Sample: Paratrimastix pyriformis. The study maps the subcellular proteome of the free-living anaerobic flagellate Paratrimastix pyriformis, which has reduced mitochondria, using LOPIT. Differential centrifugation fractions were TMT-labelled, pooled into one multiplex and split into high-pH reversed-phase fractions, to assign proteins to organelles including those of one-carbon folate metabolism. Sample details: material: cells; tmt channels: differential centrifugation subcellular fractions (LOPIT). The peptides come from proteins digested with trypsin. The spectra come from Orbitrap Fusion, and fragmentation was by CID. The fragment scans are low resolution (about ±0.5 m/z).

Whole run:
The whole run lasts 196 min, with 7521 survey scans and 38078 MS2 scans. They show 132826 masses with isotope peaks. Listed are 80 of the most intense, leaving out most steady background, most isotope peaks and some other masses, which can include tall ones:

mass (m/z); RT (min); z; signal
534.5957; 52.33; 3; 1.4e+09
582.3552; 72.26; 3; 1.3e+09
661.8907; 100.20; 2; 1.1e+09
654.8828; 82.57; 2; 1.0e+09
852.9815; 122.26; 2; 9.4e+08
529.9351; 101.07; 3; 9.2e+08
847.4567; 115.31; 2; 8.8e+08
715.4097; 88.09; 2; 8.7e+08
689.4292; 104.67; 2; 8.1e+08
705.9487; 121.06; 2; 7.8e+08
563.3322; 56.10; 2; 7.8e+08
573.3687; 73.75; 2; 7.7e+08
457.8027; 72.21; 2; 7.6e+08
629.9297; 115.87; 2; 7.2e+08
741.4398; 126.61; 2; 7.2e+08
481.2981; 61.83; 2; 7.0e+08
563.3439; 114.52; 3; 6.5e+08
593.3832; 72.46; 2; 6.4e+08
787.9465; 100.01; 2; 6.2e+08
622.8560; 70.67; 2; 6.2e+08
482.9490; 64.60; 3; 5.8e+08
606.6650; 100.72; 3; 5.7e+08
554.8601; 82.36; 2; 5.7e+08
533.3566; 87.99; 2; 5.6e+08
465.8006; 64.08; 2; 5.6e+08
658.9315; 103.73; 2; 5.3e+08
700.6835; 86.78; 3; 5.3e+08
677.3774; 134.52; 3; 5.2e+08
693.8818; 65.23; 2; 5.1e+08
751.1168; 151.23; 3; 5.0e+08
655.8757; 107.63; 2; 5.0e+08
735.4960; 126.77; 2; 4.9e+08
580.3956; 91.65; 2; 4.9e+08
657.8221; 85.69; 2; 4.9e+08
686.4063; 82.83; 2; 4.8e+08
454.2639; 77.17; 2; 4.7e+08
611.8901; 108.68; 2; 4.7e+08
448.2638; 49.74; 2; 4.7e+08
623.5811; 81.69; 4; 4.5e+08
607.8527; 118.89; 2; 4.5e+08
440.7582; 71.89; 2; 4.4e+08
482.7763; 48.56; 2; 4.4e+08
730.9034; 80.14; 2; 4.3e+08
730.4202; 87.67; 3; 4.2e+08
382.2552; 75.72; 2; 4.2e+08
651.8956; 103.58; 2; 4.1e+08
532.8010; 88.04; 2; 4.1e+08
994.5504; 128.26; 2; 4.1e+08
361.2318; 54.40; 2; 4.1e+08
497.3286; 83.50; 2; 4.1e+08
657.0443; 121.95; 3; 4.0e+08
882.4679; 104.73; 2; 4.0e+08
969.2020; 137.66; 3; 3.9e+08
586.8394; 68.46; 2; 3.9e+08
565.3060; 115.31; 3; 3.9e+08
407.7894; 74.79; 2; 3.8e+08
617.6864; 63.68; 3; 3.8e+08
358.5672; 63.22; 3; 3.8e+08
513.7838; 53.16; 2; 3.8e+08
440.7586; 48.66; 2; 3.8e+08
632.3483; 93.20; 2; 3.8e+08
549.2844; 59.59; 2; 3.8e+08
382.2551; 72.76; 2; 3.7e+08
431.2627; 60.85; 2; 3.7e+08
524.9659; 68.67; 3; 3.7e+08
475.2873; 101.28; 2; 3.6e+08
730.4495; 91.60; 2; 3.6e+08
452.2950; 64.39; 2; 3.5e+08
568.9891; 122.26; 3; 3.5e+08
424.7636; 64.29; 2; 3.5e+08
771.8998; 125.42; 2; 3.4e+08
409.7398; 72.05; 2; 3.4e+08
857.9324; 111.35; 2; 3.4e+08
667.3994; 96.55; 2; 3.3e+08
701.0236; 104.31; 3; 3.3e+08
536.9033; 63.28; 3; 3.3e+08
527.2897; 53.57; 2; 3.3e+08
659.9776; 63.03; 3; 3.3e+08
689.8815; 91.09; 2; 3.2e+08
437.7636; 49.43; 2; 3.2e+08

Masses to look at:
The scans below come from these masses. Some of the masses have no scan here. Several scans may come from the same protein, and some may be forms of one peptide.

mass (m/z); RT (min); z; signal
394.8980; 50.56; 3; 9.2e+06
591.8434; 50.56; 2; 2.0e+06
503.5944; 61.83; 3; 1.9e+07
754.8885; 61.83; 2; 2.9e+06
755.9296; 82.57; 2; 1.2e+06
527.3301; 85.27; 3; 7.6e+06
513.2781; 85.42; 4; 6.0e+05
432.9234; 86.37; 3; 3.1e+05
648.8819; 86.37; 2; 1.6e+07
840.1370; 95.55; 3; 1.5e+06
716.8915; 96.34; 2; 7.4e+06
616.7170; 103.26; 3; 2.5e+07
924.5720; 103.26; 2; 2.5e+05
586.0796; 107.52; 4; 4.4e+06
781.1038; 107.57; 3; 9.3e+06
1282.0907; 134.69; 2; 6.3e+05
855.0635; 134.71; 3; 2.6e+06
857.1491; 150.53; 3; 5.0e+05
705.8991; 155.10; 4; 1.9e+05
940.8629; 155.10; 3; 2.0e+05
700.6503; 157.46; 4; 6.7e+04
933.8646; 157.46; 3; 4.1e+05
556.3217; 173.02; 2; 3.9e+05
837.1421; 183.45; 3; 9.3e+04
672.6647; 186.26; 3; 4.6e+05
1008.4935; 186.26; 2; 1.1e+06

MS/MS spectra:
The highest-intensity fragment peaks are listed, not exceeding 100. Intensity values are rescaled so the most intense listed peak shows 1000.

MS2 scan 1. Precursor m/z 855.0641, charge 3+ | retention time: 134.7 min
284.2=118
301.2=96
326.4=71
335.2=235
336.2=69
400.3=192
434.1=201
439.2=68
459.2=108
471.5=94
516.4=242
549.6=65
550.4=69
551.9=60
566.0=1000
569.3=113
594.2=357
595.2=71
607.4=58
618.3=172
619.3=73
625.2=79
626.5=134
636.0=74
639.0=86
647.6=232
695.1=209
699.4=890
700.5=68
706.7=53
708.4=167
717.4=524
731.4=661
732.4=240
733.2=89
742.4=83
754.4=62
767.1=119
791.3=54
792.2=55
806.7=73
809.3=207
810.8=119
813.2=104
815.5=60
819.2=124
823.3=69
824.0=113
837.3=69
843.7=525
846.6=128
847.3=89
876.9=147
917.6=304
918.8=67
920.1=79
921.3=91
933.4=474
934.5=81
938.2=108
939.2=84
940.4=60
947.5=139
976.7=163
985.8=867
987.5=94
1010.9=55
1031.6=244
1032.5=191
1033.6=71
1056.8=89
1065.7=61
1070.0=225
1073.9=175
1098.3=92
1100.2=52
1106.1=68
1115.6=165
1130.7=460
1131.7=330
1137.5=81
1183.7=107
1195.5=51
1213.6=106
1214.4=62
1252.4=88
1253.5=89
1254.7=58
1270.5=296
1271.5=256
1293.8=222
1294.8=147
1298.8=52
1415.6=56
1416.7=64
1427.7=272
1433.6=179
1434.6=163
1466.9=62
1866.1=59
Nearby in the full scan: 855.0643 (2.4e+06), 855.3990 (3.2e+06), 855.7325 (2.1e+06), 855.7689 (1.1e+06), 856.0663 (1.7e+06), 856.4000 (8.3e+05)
What each peak is: 335.2 y2+ | 434.1 y3+ | 516.4 b6++ | 566.0 b7++ | 594.2 y4+ | 595.2 y4+ isotope | 607.4 y9++ | 618.3 b3+ | 619.3 b3+ isotope | 636.0 y10++ | 695.1 y5+ | 708.4 y11-H2O++ | 717.4 y11++ | 731.4 b4+ | 732.4 b4+ isotope | 767.1 y12++ | 791.3 y6-H2O+ | 792.2 y6-NH3+ | 809.3 y6+ | 824.0 y13++ | 917.6 b5+ | 918.8 b5+ isotope | 921.3 y7-NH3+ | 938.2 y7+ | 976.7 b14-H2O++ | 985.8 b14++ | 1031.6 b6+ | 1032.5 b6+ isotope | 1065.7 b15++ | 1098.3 y8+ | 1106.1 b16-H2O++ | 1130.7 b7+ | 1131.7 b7+ isotope | 1213.6 y9+ | 1214.4 y9+ isotope | 1270.5 y10+ | 1271.5 y10+ isotope | 1293.8 b8+ | 1294.8 b8+ isotope | 1433.6 y11+ | 1434.6 y11+ isotope
Ranked matches: {"(+229.16)-QIFIWNVYGDC(+57.02)ENTC(+57.02)VC(+57.02)R": 0.99}
Source protein: Pre-mRNA-splicing factor cwf17 (PAPYR_1948, A0ABQ8UST0)

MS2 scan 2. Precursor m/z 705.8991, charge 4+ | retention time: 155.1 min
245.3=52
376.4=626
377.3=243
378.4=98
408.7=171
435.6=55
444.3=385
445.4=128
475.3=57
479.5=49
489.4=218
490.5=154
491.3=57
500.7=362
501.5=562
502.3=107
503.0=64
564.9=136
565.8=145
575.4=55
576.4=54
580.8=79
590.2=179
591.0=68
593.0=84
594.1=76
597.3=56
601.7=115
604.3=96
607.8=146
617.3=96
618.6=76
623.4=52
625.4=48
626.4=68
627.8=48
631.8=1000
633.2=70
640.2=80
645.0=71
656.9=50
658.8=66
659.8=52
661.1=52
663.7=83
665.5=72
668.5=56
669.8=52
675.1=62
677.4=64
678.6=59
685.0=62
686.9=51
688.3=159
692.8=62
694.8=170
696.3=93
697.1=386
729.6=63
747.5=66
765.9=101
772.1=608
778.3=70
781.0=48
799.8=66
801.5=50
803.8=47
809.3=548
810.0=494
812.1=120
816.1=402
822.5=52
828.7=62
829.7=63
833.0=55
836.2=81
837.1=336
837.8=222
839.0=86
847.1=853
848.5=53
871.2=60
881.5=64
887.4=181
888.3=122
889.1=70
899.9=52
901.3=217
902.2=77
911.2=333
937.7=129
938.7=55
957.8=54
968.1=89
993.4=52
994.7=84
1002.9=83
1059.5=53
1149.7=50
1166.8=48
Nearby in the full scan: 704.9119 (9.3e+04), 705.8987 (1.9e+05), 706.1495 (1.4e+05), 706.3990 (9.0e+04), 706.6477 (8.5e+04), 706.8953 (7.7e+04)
What each peak is: 376.4 y1+ | 444.3 b7++ | 475.3 b3+ | 489.4 y2+ | 590.2 b4+ | 617.3 y3+ | 765.9 b13-H2O++ | 847.1 y13++ | 887.4 b7+ | 888.3 b7+ isotope | 911.2 y14++ | 937.7 b16++ | 1002.9 y16++
Ranked matches: {"(+229.16)-SASDLLALQPAETLVINESQLK(+229.16) plus a sodium ion in place of a proton (+21.982 Da), site not determined": 0.90}
Source protein: Flavodoxin-like domain-containing protein (PAPYR_5731, A0ABQ8UH26)

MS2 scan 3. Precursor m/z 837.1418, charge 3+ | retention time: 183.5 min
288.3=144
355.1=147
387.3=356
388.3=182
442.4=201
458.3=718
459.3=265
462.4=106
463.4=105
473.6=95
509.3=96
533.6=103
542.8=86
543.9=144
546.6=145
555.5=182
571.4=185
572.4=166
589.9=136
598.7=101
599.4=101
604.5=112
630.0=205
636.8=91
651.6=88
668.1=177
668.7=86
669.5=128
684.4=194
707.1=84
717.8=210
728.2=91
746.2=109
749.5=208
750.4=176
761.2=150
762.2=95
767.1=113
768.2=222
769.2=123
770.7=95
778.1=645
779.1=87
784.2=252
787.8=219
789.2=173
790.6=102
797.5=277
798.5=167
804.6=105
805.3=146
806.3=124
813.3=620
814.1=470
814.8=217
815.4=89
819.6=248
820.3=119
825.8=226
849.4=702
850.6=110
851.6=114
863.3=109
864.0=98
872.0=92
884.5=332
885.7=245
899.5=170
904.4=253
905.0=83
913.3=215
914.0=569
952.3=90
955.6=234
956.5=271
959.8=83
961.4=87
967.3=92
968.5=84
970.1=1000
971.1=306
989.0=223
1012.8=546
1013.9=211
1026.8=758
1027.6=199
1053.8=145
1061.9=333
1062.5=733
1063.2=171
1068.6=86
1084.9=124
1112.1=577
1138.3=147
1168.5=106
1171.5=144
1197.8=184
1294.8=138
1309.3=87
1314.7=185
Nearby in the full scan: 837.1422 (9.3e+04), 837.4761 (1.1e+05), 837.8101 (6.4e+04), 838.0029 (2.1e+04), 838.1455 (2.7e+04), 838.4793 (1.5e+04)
What each peak is: 288.3 y2+ | 387.3 y3+ | 442.4 b2+ | 458.3 y4+ | 459.3 y4+ isotope | 571.4 y5+ | 684.4 y6+ | 749.5 b12++ | 778.1 b13++ | 797.5 b5+ | 798.5 b5+ isotope | 813.3 b14++ or y7+ | 849.4 b15++ | 884.5 y8+ | 914.0 b16++ | 955.6 y9+ | 970.1 b17++ | 1012.8 y10+ | 1013.9 y10+ isotope | 1026.8 b18++ | 1062.5 b19++ | 1112.1 b20++ | 1294.8 b10-NH3+
Ranked matches: {"(+229.16)-VLLLEGNDIDDAGAAELLAVLR": 0.99}
Source protein: PNPLA domain-containing protein (PAPYR_2543, A0ABQ8UPK4)

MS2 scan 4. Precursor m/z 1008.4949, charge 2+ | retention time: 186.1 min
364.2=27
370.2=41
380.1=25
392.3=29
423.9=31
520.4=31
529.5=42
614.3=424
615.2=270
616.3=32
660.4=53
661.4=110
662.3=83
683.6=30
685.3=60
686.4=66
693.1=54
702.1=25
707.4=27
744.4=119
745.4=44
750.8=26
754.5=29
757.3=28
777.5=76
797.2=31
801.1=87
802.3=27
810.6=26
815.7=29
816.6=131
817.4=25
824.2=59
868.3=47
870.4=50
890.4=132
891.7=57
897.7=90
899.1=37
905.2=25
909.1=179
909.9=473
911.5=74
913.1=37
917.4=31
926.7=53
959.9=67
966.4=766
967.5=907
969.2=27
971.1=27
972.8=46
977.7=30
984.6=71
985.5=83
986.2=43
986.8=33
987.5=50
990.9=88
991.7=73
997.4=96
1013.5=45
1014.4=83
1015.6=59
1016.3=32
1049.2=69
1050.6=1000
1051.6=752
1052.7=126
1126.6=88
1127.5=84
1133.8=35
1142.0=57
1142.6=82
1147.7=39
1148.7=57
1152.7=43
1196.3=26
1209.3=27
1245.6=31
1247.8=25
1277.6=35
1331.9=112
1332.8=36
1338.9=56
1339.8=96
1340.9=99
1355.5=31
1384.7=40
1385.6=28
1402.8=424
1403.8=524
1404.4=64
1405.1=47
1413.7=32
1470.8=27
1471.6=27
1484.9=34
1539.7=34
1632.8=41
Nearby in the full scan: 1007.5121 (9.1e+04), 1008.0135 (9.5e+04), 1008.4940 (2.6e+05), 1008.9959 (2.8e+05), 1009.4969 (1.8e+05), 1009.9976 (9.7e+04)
What each peak is: 370.2 y3+ | 614.3 y5+ | 685.3 y6+ | 754.5 y7-H2O+ | 777.5 b5+ | 890.4 b6+ | 966.4 y9+ | 1050.6 b7+ | 1051.6 b7+ isotope | 1126.6 y10+ | 1147.7 b8+ | 1331.9 b10+ | 1332.8 b10+ isotope | 1384.7 b11-H2O+ | 1385.6 b11-H2O+ isotope | 1402.8 b11+
Ranked matches: {"(+229.16)-TFPSDLC(+57.02)PPSAPFFGF": 0.99}
Source protein: V-type proton ATPase proteolipid subunit (PAPYR_8582, A0ABQ8UAF8)

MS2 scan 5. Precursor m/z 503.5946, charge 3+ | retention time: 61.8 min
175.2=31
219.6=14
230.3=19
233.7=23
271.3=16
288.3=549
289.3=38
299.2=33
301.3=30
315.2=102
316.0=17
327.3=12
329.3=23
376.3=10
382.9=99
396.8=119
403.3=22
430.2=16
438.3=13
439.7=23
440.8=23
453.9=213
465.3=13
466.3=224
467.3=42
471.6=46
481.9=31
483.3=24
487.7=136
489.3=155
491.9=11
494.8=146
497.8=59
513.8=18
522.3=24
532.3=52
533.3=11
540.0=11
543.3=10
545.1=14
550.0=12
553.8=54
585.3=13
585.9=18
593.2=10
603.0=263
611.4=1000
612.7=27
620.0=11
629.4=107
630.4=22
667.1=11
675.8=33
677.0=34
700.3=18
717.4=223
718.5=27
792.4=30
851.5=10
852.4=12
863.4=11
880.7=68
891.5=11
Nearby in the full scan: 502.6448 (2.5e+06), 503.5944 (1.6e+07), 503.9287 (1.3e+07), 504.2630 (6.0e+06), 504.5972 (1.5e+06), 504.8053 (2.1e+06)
What each peak is: 175.2 y1+ | 233.7 b2++ | 288.3 y2+ | 301.3 a1+ | 315.2 b3++ | 329.3 b1+ | 396.8 b4++ | 403.3 y3+ | 440.8 y7++ | 453.9 b5++ | 466.3 b2+ | 467.3 b2+ isotope | 489.3 b6++ | 522.3 y8++ | 532.3 y4+ | 533.3 y4+ isotope | 553.8 b7++ | 611.4 b8++ or b3-H2O+ | 629.4 b3+ | 630.4 b3+ isotope | 717.4 y6+ | 718.5 y6+ isotope | 792.4 b4+
Ranked matches: {"(+229.16)-VHYYNAEDLR": 0.99}
Source protein: Malate dehydrogenase (PAPYR_213, A0ABQ8UWY7)

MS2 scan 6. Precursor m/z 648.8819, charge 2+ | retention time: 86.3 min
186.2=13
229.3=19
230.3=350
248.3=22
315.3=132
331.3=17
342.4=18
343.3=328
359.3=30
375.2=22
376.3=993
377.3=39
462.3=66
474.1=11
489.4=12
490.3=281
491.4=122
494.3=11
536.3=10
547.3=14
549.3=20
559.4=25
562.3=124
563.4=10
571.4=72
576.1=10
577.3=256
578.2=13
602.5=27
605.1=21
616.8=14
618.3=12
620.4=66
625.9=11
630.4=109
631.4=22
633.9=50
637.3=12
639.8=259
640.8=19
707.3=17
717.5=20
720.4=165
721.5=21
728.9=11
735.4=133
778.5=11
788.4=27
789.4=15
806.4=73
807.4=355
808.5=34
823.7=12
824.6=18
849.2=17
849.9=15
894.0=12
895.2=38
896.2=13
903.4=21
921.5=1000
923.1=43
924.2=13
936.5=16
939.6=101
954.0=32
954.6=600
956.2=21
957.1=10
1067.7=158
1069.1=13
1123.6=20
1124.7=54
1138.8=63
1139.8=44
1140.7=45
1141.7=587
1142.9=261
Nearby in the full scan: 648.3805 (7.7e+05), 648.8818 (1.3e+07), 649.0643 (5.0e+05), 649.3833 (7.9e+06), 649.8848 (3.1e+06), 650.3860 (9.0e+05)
What each peak is: 315.3 a1+ | 343.3 b1+ | 359.3 y1-NH3+ | 376.3 y1+ | 377.3 y1+ isotope | 462.3 a2+ | 490.3 b2+ | 559.4 b3-H2O+ | 562.3 y3+ | 563.4 y3+ isotope | 577.3 b3+ | 578.2 b3+ isotope | 620.4 a4+ | 630.4 b4-H2O+ | 639.8 prec-H2O++ | 720.4 y5+ | 721.5 y5+ isotope | 735.4 b5+ | 788.4 b6-H2O+ | 806.4 b6+ | 807.4 y6+ | 808.5 y6+ isotope | 921.5 b7+ | 954.6 y7+
Ranked matches: {"(+229.16)-LFSASADK(+229.16)": 0.99}
Source protein: Pre-mRNA-splicing factor cwf17 (PAPYR_1948, A0ABQ8UST0)

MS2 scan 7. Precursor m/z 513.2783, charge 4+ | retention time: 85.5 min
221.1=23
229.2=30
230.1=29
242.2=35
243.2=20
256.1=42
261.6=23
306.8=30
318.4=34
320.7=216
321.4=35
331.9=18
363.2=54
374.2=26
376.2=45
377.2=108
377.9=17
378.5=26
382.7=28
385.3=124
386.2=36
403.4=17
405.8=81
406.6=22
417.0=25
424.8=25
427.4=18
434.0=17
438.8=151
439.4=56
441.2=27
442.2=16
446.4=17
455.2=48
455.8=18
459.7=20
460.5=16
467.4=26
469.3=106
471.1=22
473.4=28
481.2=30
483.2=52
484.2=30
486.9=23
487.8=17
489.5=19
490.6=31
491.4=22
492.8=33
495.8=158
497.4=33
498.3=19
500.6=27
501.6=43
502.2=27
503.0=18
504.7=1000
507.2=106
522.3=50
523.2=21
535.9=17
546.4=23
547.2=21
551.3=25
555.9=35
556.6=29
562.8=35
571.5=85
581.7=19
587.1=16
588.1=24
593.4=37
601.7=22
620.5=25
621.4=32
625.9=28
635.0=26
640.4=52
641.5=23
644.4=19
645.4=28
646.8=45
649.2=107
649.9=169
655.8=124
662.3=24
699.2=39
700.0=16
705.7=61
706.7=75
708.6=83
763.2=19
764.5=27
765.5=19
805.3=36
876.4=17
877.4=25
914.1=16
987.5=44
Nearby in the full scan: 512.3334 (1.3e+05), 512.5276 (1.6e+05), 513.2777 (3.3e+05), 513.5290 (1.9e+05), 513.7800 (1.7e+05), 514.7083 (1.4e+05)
What each peak is: 320.7 b4++ | 374.2 b2+ | 377.2 b5++ | 385.3 y3+ | 386.2 y3+ isotope | 405.8 b6++ | 507.2 y8++ | 522.3 y4+ | 523.2 y4+ isotope | 571.5 y9++ | 649.2 y11++ | 708.6 b11++ | 764.5 y6+
Ranked matches: {"(+229.16)-SGHEIGVEFTELHPIR": 0.99}
Source protein: Malate dehydrogenase (PAPYR_213, A0ABQ8UWY7)

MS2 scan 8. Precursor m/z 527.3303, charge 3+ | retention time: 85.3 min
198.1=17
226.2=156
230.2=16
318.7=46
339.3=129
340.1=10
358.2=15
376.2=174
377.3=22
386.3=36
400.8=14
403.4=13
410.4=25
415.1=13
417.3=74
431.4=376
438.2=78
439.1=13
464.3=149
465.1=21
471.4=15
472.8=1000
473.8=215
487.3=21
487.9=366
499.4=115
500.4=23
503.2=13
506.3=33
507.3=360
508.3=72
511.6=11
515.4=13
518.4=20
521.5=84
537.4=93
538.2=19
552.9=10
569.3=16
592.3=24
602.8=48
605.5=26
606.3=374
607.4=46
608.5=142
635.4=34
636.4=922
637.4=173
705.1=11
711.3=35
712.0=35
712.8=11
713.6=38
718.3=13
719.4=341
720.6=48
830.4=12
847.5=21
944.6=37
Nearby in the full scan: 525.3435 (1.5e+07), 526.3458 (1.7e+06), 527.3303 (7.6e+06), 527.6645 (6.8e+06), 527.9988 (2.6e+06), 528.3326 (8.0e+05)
What each peak is: 318.7 b4++ | 376.2 y1+ | 377.3 y1+ isotope | 386.3 b2+ | 431.4 b6++ | 464.3 y6-NH3++ or y6-H2O++ | 472.8 y6++ | 487.9 b7++ | 499.4 b3+ | 500.4 b3+ isotope | 507.3 y2+ | 508.3 y2+ isotope | 521.5 prec-H2O+++ | 537.4 b8++ | 602.8 b9++ | 606.3 y3+ | 607.4 y3+ isotope | 636.4 b4+ | 637.4 b4+ isotope | 719.4 y4+ | 847.5 y5+ | 944.6 y6+
Ranked matches: {"(+229.16)-GVLHPQLVMK(+229.16)": 0.99}
Source protein: V-type proton ATPase proteolipid subunit (PAPYR_8582, A0ABQ8UAF8)

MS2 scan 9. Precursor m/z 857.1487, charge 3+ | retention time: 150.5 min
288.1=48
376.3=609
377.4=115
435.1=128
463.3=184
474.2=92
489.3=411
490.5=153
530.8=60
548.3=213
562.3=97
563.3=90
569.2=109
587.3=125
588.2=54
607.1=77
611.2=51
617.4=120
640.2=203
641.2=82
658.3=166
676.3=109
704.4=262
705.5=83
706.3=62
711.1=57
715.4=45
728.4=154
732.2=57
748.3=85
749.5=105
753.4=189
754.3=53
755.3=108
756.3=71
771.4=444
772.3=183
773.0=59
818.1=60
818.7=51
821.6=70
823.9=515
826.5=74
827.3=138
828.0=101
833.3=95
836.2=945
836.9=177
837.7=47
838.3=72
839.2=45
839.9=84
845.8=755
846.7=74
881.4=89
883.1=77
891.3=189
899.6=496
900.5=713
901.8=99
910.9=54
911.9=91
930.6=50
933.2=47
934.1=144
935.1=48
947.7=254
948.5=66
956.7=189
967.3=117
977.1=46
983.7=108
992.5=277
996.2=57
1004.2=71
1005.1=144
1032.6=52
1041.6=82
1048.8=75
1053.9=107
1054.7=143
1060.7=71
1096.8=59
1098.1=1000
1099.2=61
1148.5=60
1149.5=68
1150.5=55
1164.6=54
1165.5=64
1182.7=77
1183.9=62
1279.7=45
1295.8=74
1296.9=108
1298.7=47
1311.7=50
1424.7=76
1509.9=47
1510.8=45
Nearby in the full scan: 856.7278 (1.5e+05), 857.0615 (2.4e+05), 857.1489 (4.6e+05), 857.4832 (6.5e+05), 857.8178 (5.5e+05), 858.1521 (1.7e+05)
Compared with scan 2, this peptide measures about 251.14 Da lighter. The peaks in common include that scan's y1+, y2+ and y3+.
What each peak is: 376.3 y1+ | 377.4 y1+ isotope | 474.2 b5+ | 489.3 y2+ | 530.8 y7++ | 569.2 b6-H2O+ | 587.3 b6+ | 588.2 b6+ isotope | 617.4 y3+ | 640.2 b7-H2O+ or b13-H2O++ | 658.3 b7+ | 704.4 y4+ | 705.5 y4+ isotope | 753.4 b8-H2O+ | 754.3 b8-H2O+ isotope | 755.3 b15++ | 771.4 b8+ | 772.3 b8+ isotope | 833.3 y5+ | 836.2 y13++ | 881.4 b9-H2O+ | 899.6 b9+ | 900.5 y14++ | 930.6 y6-NH3+ | 947.7 y6+ or y15-H2O++ | 956.7 y15++ | 977.1 b19++ | 992.5 y16++ | 1048.8 y17++ | 1060.7 y7+ | 1279.7 b13-H2O+ | 1509.9 b15+ | 1510.8 b15+ isotope
Ranked matches: {"SASDLLALQPAETLVINESQLK(+229.16)": 0.99}
Source protein: Flavodoxin-like domain-containing protein (PAPYR_5731, A0ABQ8UH26)

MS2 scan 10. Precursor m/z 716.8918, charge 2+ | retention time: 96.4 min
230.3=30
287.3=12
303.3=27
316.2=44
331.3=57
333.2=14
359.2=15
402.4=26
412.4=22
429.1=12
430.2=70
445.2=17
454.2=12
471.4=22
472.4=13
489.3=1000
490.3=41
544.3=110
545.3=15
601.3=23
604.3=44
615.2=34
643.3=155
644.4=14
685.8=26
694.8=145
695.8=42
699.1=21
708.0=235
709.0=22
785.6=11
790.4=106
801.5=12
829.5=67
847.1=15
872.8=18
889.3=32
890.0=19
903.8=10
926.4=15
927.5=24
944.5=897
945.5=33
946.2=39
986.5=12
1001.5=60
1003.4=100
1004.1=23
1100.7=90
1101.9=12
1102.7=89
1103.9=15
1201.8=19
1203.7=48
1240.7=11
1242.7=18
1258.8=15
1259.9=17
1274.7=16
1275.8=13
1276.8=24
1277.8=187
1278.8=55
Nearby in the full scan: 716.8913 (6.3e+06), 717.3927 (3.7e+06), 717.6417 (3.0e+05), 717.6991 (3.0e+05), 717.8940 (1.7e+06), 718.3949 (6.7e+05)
What each peak is: 303.3 a1+ | 316.2 y3-NH3+ | 331.3 b1+ | 333.2 y3+ | 402.4 a2+ | 412.4 b2-H2O+ | 430.2 b2+ | 471.4 y5-H2O+ | 489.3 y5+ | 490.3 y5+ isotope | 544.3 b3+ | 545.3 b3+ isotope | 604.3 y6+ | 643.3 b4+ | 644.4 b4+ isotope | 708.0 prec-H2O++ | 790.4 y7+ | 829.5 b5+ | 889.3 y8+ | 927.5 b6-NH3+ | 944.5 b6+ | 945.5 b6+ isotope | 1001.5 b7+ | 1003.4 y9+ | 1100.7 b8+ | 1102.7 y10+
Ranked matches: {"(+229.16)-TVNVWDGVTGR": 0.99}
Source protein: Pre-mRNA-splicing factor cwf17 (PAPYR_1948, A0ABQ8UST0)

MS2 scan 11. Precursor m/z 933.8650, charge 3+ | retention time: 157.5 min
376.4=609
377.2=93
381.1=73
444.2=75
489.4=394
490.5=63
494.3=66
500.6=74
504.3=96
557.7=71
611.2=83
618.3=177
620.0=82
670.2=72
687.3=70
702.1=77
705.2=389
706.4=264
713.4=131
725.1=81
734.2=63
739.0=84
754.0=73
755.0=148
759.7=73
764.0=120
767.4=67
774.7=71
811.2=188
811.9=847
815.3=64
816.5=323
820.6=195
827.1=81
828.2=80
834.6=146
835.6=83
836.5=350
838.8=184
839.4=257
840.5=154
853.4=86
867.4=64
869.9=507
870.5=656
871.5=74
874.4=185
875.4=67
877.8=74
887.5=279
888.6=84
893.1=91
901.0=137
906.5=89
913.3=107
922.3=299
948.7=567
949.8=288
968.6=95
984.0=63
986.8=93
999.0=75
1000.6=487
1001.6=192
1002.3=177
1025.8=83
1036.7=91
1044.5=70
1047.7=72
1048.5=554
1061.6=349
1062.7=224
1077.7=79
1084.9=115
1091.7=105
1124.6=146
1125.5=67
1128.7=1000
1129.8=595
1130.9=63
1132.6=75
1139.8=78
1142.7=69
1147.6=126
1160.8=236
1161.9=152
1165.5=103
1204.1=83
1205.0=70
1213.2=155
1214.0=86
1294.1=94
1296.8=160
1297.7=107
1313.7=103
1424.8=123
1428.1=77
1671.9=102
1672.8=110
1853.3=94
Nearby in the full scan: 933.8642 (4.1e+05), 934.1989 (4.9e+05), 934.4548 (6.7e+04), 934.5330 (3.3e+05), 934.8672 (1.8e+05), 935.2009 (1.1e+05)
Relative to scan 9, this peptide measures about 230.15 Da heavier. Recurring here: scan 9's y1+, y2+ and y13++. Shifted by that mass, divided by the ion's charge: scan 9's b15++ to 869.9, b19++ to 1091.7.
What each peak is: 376.4 y1+ | 377.2 y1+ isotope | 489.4 y2+ | 490.5 y2+ isotope | 618.3 y3+ | 713.4 b12++ | 755.0 b13-H2O++ | 764.0 b13++ | 811.9 b14-H2O++ | 816.5 b6+ | 820.6 b14++ | 834.6 y5+ | 835.6 y5+ isotope | 836.5 y13++ | 869.9 b15++ | 887.5 b7+ | 888.6 b7+ isotope | 901.0 y14++ | 948.7 y6+ | 949.8 y6+ isotope | 1000.6 b8+ | 1001.6 b8+ isotope | 1048.5 b18++ | 1061.6 y7+ | 1062.7 y7+ isotope | 1091.7 b19++ | 1128.7 b9+ | 1129.8 b9+ isotope | 1142.7 y8-H2O+ | 1160.8 y8+ | 1161.9 y8+ isotope | 1296.8 b11+ | 1297.7 b11+ isotope | 1671.9 y13+ | 1672.8 y13+ isotope
Ranked matches: {"(+229.16)-SASDLLALQPAETLVINESQ(+0.98)LK(+229.16)": 0.98}
Source protein: Flavodoxin-like domain-containing protein (PAPYR_5731, A0ABQ8UH26)

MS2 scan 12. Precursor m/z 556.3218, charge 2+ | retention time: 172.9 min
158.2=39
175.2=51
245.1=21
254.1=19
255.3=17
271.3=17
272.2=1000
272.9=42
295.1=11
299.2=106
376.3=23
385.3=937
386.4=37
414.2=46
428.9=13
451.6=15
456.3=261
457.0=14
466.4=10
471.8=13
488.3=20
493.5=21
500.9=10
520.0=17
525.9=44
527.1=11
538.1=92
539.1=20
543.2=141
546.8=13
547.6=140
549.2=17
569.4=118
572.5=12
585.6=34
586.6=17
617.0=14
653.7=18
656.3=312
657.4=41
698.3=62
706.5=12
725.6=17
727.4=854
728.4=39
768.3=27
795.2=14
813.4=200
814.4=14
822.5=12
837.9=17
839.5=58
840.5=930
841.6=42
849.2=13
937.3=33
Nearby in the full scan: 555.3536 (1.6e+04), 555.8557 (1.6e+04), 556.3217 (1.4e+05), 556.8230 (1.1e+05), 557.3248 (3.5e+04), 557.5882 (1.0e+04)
What each peak is: nothing assigned
Ranked matches: not identified

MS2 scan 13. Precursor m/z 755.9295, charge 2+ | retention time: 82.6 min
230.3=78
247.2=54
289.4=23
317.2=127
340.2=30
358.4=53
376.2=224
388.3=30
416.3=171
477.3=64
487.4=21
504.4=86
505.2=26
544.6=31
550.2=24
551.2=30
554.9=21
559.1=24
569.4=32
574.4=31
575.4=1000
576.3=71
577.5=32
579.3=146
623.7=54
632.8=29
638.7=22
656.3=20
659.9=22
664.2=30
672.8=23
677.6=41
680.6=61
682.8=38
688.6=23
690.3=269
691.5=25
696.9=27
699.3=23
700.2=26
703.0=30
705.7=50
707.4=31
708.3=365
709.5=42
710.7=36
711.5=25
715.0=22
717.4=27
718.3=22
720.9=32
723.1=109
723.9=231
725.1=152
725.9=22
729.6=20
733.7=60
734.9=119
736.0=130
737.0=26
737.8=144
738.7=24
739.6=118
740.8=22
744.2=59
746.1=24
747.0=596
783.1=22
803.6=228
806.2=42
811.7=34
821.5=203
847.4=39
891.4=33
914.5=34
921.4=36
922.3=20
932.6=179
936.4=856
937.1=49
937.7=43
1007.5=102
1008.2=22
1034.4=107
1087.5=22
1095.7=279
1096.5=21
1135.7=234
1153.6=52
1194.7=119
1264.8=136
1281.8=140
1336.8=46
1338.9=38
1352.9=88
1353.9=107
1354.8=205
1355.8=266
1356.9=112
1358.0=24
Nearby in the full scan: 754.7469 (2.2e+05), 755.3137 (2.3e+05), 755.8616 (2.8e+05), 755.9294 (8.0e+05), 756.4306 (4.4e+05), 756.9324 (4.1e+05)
What each peak is: 317.2 b1+ | 358.4 y1-H2O+ | 376.2 y1+ | 388.3 a2+ | 416.3 b2+ | 487.4 y2-NH3+ | 504.4 y2+ | 505.2 y2+ isotope | 575.4 y3+ | 576.3 y3+ isotope | 579.3 b3+ | 690.3 y4+ or b4-H2O+ | 708.3 b4+ | 709.5 b4+ isotope | 747.0 prec-H2O++ | 803.6 y5+ | 821.5 b5+ | 914.5 y6-H2O+ | 932.6 y6+ | 936.4 b6+ | 1007.5 b7+ | 1095.7 y7+ | 1096.5 y7+ isotope | 1135.7 b8+ | 1194.7 y8+
Ranked matches: {"(+229.16)-SVYEIDAQK(+229.16)": 0.99}
Source protein: NADPH--hemoprotein reductase (PAPYR_1254, A0ABQ8UUH2)

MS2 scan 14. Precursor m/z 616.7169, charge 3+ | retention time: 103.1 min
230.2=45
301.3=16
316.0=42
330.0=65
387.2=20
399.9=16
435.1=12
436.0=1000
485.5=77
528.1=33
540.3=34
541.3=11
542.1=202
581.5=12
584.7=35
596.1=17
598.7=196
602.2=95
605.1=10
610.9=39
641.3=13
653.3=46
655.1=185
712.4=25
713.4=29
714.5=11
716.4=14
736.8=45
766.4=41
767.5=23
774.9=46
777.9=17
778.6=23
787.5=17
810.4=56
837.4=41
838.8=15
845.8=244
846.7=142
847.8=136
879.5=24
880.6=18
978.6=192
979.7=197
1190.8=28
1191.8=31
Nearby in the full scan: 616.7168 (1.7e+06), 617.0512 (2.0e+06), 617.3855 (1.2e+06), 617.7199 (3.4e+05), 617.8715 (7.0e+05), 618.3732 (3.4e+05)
What each peak is: 436.0 b4++ | 485.5 b5++ | 540.3 y4+ | 541.3 y4+ isotope | 542.1 b6++ | 598.7 b7++ | 610.9 prec-H2O+++ | 653.3 y5+ | 655.1 b8++ | 736.8 b9++ | 766.4 y6+ | 767.5 y6+ isotope | 837.4 b11++ | 879.5 y7+ | 978.6 y8+ | 1190.8 y10+
Ranked matches: {"(+229.16)-AK(+229.16)PDVLILYTTR": 0.99}
Source protein: Flavodoxin-like domain-containing protein (PAPYR_5731, A0ABQ8UH26)

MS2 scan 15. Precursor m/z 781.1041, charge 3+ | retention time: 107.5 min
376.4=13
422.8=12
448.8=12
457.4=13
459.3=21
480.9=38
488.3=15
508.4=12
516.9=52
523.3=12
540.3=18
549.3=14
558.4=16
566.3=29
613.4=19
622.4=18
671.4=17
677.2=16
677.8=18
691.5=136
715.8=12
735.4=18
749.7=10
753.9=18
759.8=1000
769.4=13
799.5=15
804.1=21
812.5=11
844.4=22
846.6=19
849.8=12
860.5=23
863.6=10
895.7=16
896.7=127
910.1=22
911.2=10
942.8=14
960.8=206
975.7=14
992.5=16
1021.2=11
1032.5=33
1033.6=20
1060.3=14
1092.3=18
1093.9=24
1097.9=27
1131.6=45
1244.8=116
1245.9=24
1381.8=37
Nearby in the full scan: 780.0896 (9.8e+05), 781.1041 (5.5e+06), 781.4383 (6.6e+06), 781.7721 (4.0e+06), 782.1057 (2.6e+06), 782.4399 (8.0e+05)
What each peak is: 480.9 y6++ | 516.9 b9++ | 566.3 b10++ | 691.5 b12++ | 804.1 b14++ | 844.4 b7+ | 860.5 b15++ | 910.1 b16++ | 960.8 y6+ | 1032.5 b9+ | 1033.6 b9+ isotope | 1097.9 y7+ | 1131.6 b10+ | 1244.8 b11+ | 1245.9 b11+ isotope | 1381.8 b12+
Ranked matches: {"(+229.16)-AGVGVC(+57.02)AMGVLHPQLVM(+15.99)K(+229.16)": 0.99}
Source protein: V-type proton ATPase proteolipid subunit (PAPYR_8582, A0ABQ8UAF8)

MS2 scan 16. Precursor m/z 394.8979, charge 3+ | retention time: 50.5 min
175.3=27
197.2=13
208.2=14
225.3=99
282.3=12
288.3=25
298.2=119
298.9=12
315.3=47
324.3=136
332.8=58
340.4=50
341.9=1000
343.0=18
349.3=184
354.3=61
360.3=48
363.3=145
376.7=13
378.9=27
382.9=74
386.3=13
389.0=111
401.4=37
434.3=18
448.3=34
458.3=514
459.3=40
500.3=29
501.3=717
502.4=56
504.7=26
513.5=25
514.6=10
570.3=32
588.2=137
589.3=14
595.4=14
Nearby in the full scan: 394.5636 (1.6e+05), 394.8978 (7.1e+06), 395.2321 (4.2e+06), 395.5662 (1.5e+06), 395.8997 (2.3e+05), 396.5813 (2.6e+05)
What each peak is: 175.3 y1+ | 288.3 y2+ | 298.2 y5++ | 341.9 y6++ | 363.3 b5++ | 389.0 prec-H2O+++ | 401.4 y3+ | 448.3 b7++ | 458.3 y4+ | 459.3 y4+ isotope | 501.3 b3+ | 502.4 b3+ isotope | 504.7 b8++ | 570.3 b4-H2O+ | 588.2 b4+ | 589.3 b4+ isotope
Ranked matches: {"(+229.16)-GVDSHGIIR": 0.99}
Source protein: Malate dehydrogenase (PAPYR_213, A0ABQ8UWY7)

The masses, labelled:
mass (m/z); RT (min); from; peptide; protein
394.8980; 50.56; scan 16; (+229.16)-GVDSHGIIR; Malate dehydrogenase (A0ABQ8UWY7)
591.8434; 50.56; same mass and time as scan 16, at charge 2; (+229.16)-GVDSHGIIR; Malate dehydrogenase (A0ABQ8UWY7)
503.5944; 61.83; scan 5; (+229.16)-VHYYNAEDLR; Malate dehydrogenase (A0ABQ8UWY7)
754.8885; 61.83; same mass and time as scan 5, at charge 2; (+229.16)-VHYYNAEDLR; Malate dehydrogenase (A0ABQ8UWY7)
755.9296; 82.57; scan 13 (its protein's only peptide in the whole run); (+229.16)-SVYEIDAQK(+229.16); NADPH--hemoprotein reductase (A0ABQ8UUH2) (rests on one peptide)
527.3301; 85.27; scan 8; (+229.16)-GVLHPQLVMK(+229.16); V-type proton ATPase proteolipid subunit (A0ABQ8UAF8)
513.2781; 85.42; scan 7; (+229.16)-SGHEIGVEFTELHPIR; Malate dehydrogenase (A0ABQ8UWY7)
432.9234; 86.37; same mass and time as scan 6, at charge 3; (+229.16)-LFSASADK(+229.16); Pre-mRNA-splicing factor cwf17 (A0ABQ8UST0)
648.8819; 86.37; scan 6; (+229.16)-LFSASADK(+229.16); Pre-mRNA-splicing factor cwf17 (A0ABQ8UST0)
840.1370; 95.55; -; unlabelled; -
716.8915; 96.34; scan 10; (+229.16)-TVNVWDGVTGR; Pre-mRNA-splicing factor cwf17 (A0ABQ8UST0)
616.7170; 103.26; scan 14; (+229.16)-AK(+229.16)PDVLILYTTR; Flavodoxin-like domain-containing protein (A0ABQ8UH26)
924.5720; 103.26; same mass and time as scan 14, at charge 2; (+229.16)-AK(+229.16)PDVLILYTTR; Flavodoxin-like domain-containing protein (A0ABQ8UH26)
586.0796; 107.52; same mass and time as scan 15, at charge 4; (+229.16)-AGVGVC(+57.02)AMGVLHPQLVM(+15.99)K(+229.16); V-type proton ATPase proteolipid subunit (A0ABQ8UAF8)
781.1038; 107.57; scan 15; (+229.16)-AGVGVC(+57.02)AMGVLHPQLVM(+15.99)K(+229.16); V-type proton ATPase proteolipid subunit (A0ABQ8UAF8)
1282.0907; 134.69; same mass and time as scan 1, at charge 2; (+229.16)-QIFIWNVYGDC(+57.02)ENTC(+57.02)VC(+57.02)R; Pre-mRNA-splicing factor cwf17 (A0ABQ8UST0)
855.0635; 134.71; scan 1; (+229.16)-QIFIWNVYGDC(+57.02)ENTC(+57.02)VC(+57.02)R; Pre-mRNA-splicing factor cwf17 (A0ABQ8UST0)
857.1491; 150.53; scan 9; SASDLLALQPAETLVINESQLK(+229.16); Flavodoxin-like domain-containing protein (A0ABQ8UH26)
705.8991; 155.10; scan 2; (+229.16)-SASDLLALQPAETLVINESQLK(+229.16) and a sodium ion in place of a proton (+21.982 Da), position not fixed by the fragments; Flavodoxin-like domain-containing protein (A0ABQ8UH26)
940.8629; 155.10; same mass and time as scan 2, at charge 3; (+229.16)-SASDLLALQPAETLVINESQLK(+229.16) and a sodium ion in place of a proton (+21.982 Da), position not fixed by the fragments; Flavodoxin-like domain-containing protein (A0ABQ8UH26)
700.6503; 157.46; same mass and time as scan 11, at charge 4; (+229.16)-SASDLLALQPAETLVINESQ(+0.98)LK(+229.16); Flavodoxin-like domain-containing protein (A0ABQ8UH26)
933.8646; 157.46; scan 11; (+229.16)-SASDLLALQPAETLVINESQ(+0.98)LK(+229.16); Flavodoxin-like domain-containing protein (A0ABQ8UH26)
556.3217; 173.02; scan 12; unlabelled; -
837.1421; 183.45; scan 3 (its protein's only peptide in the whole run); (+229.16)-VLLLEGNDIDDAGAAELLAVLR; PNPLA domain-containing protein (A0ABQ8UPK4) (rests on one peptide)
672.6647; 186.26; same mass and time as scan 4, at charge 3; (+229.16)-TFPSDLC(+57.02)PPSAPFFGF; V-type proton ATPase proteolipid subunit (A0ABQ8UAF8)
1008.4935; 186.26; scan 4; (+229.16)-TFPSDLC(+57.02)PPSAPFFGF; V-type proton ATPase proteolipid subunit (A0ABQ8UAF8)

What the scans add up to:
- Scans 1, 6 and 10: 3 peptides of Pre-mRNA-splicing factor cwf17 (PAPYR_1948, A0ABQ8UST0). These scans cover residues 71-88, 106-113 and 311-321 of its 360 residues.
- Scans 2, 9, 11 and 14: 2 peptides of Flavodoxin-like domain-containing protein (PAPYR_5731, A0ABQ8UH26). These scans cover residues 18-29 and 148-169 of its 209 residues.
- Scans 4, 8 and 15: 3 peptides of V-type proton ATPase proteolipid subunit (PAPYR_8582, A0ABQ8UAF8). These scans cover residues 2-17 and 38-55 of its 161 residues.
- Scans 5, 7 and 16: 3 peptides of Malate dehydrogenase (PAPYR_213, A0ABQ8UWY7). These scans cover residues 717-726, 757-765 and 1060-1075 of its 1080 residues.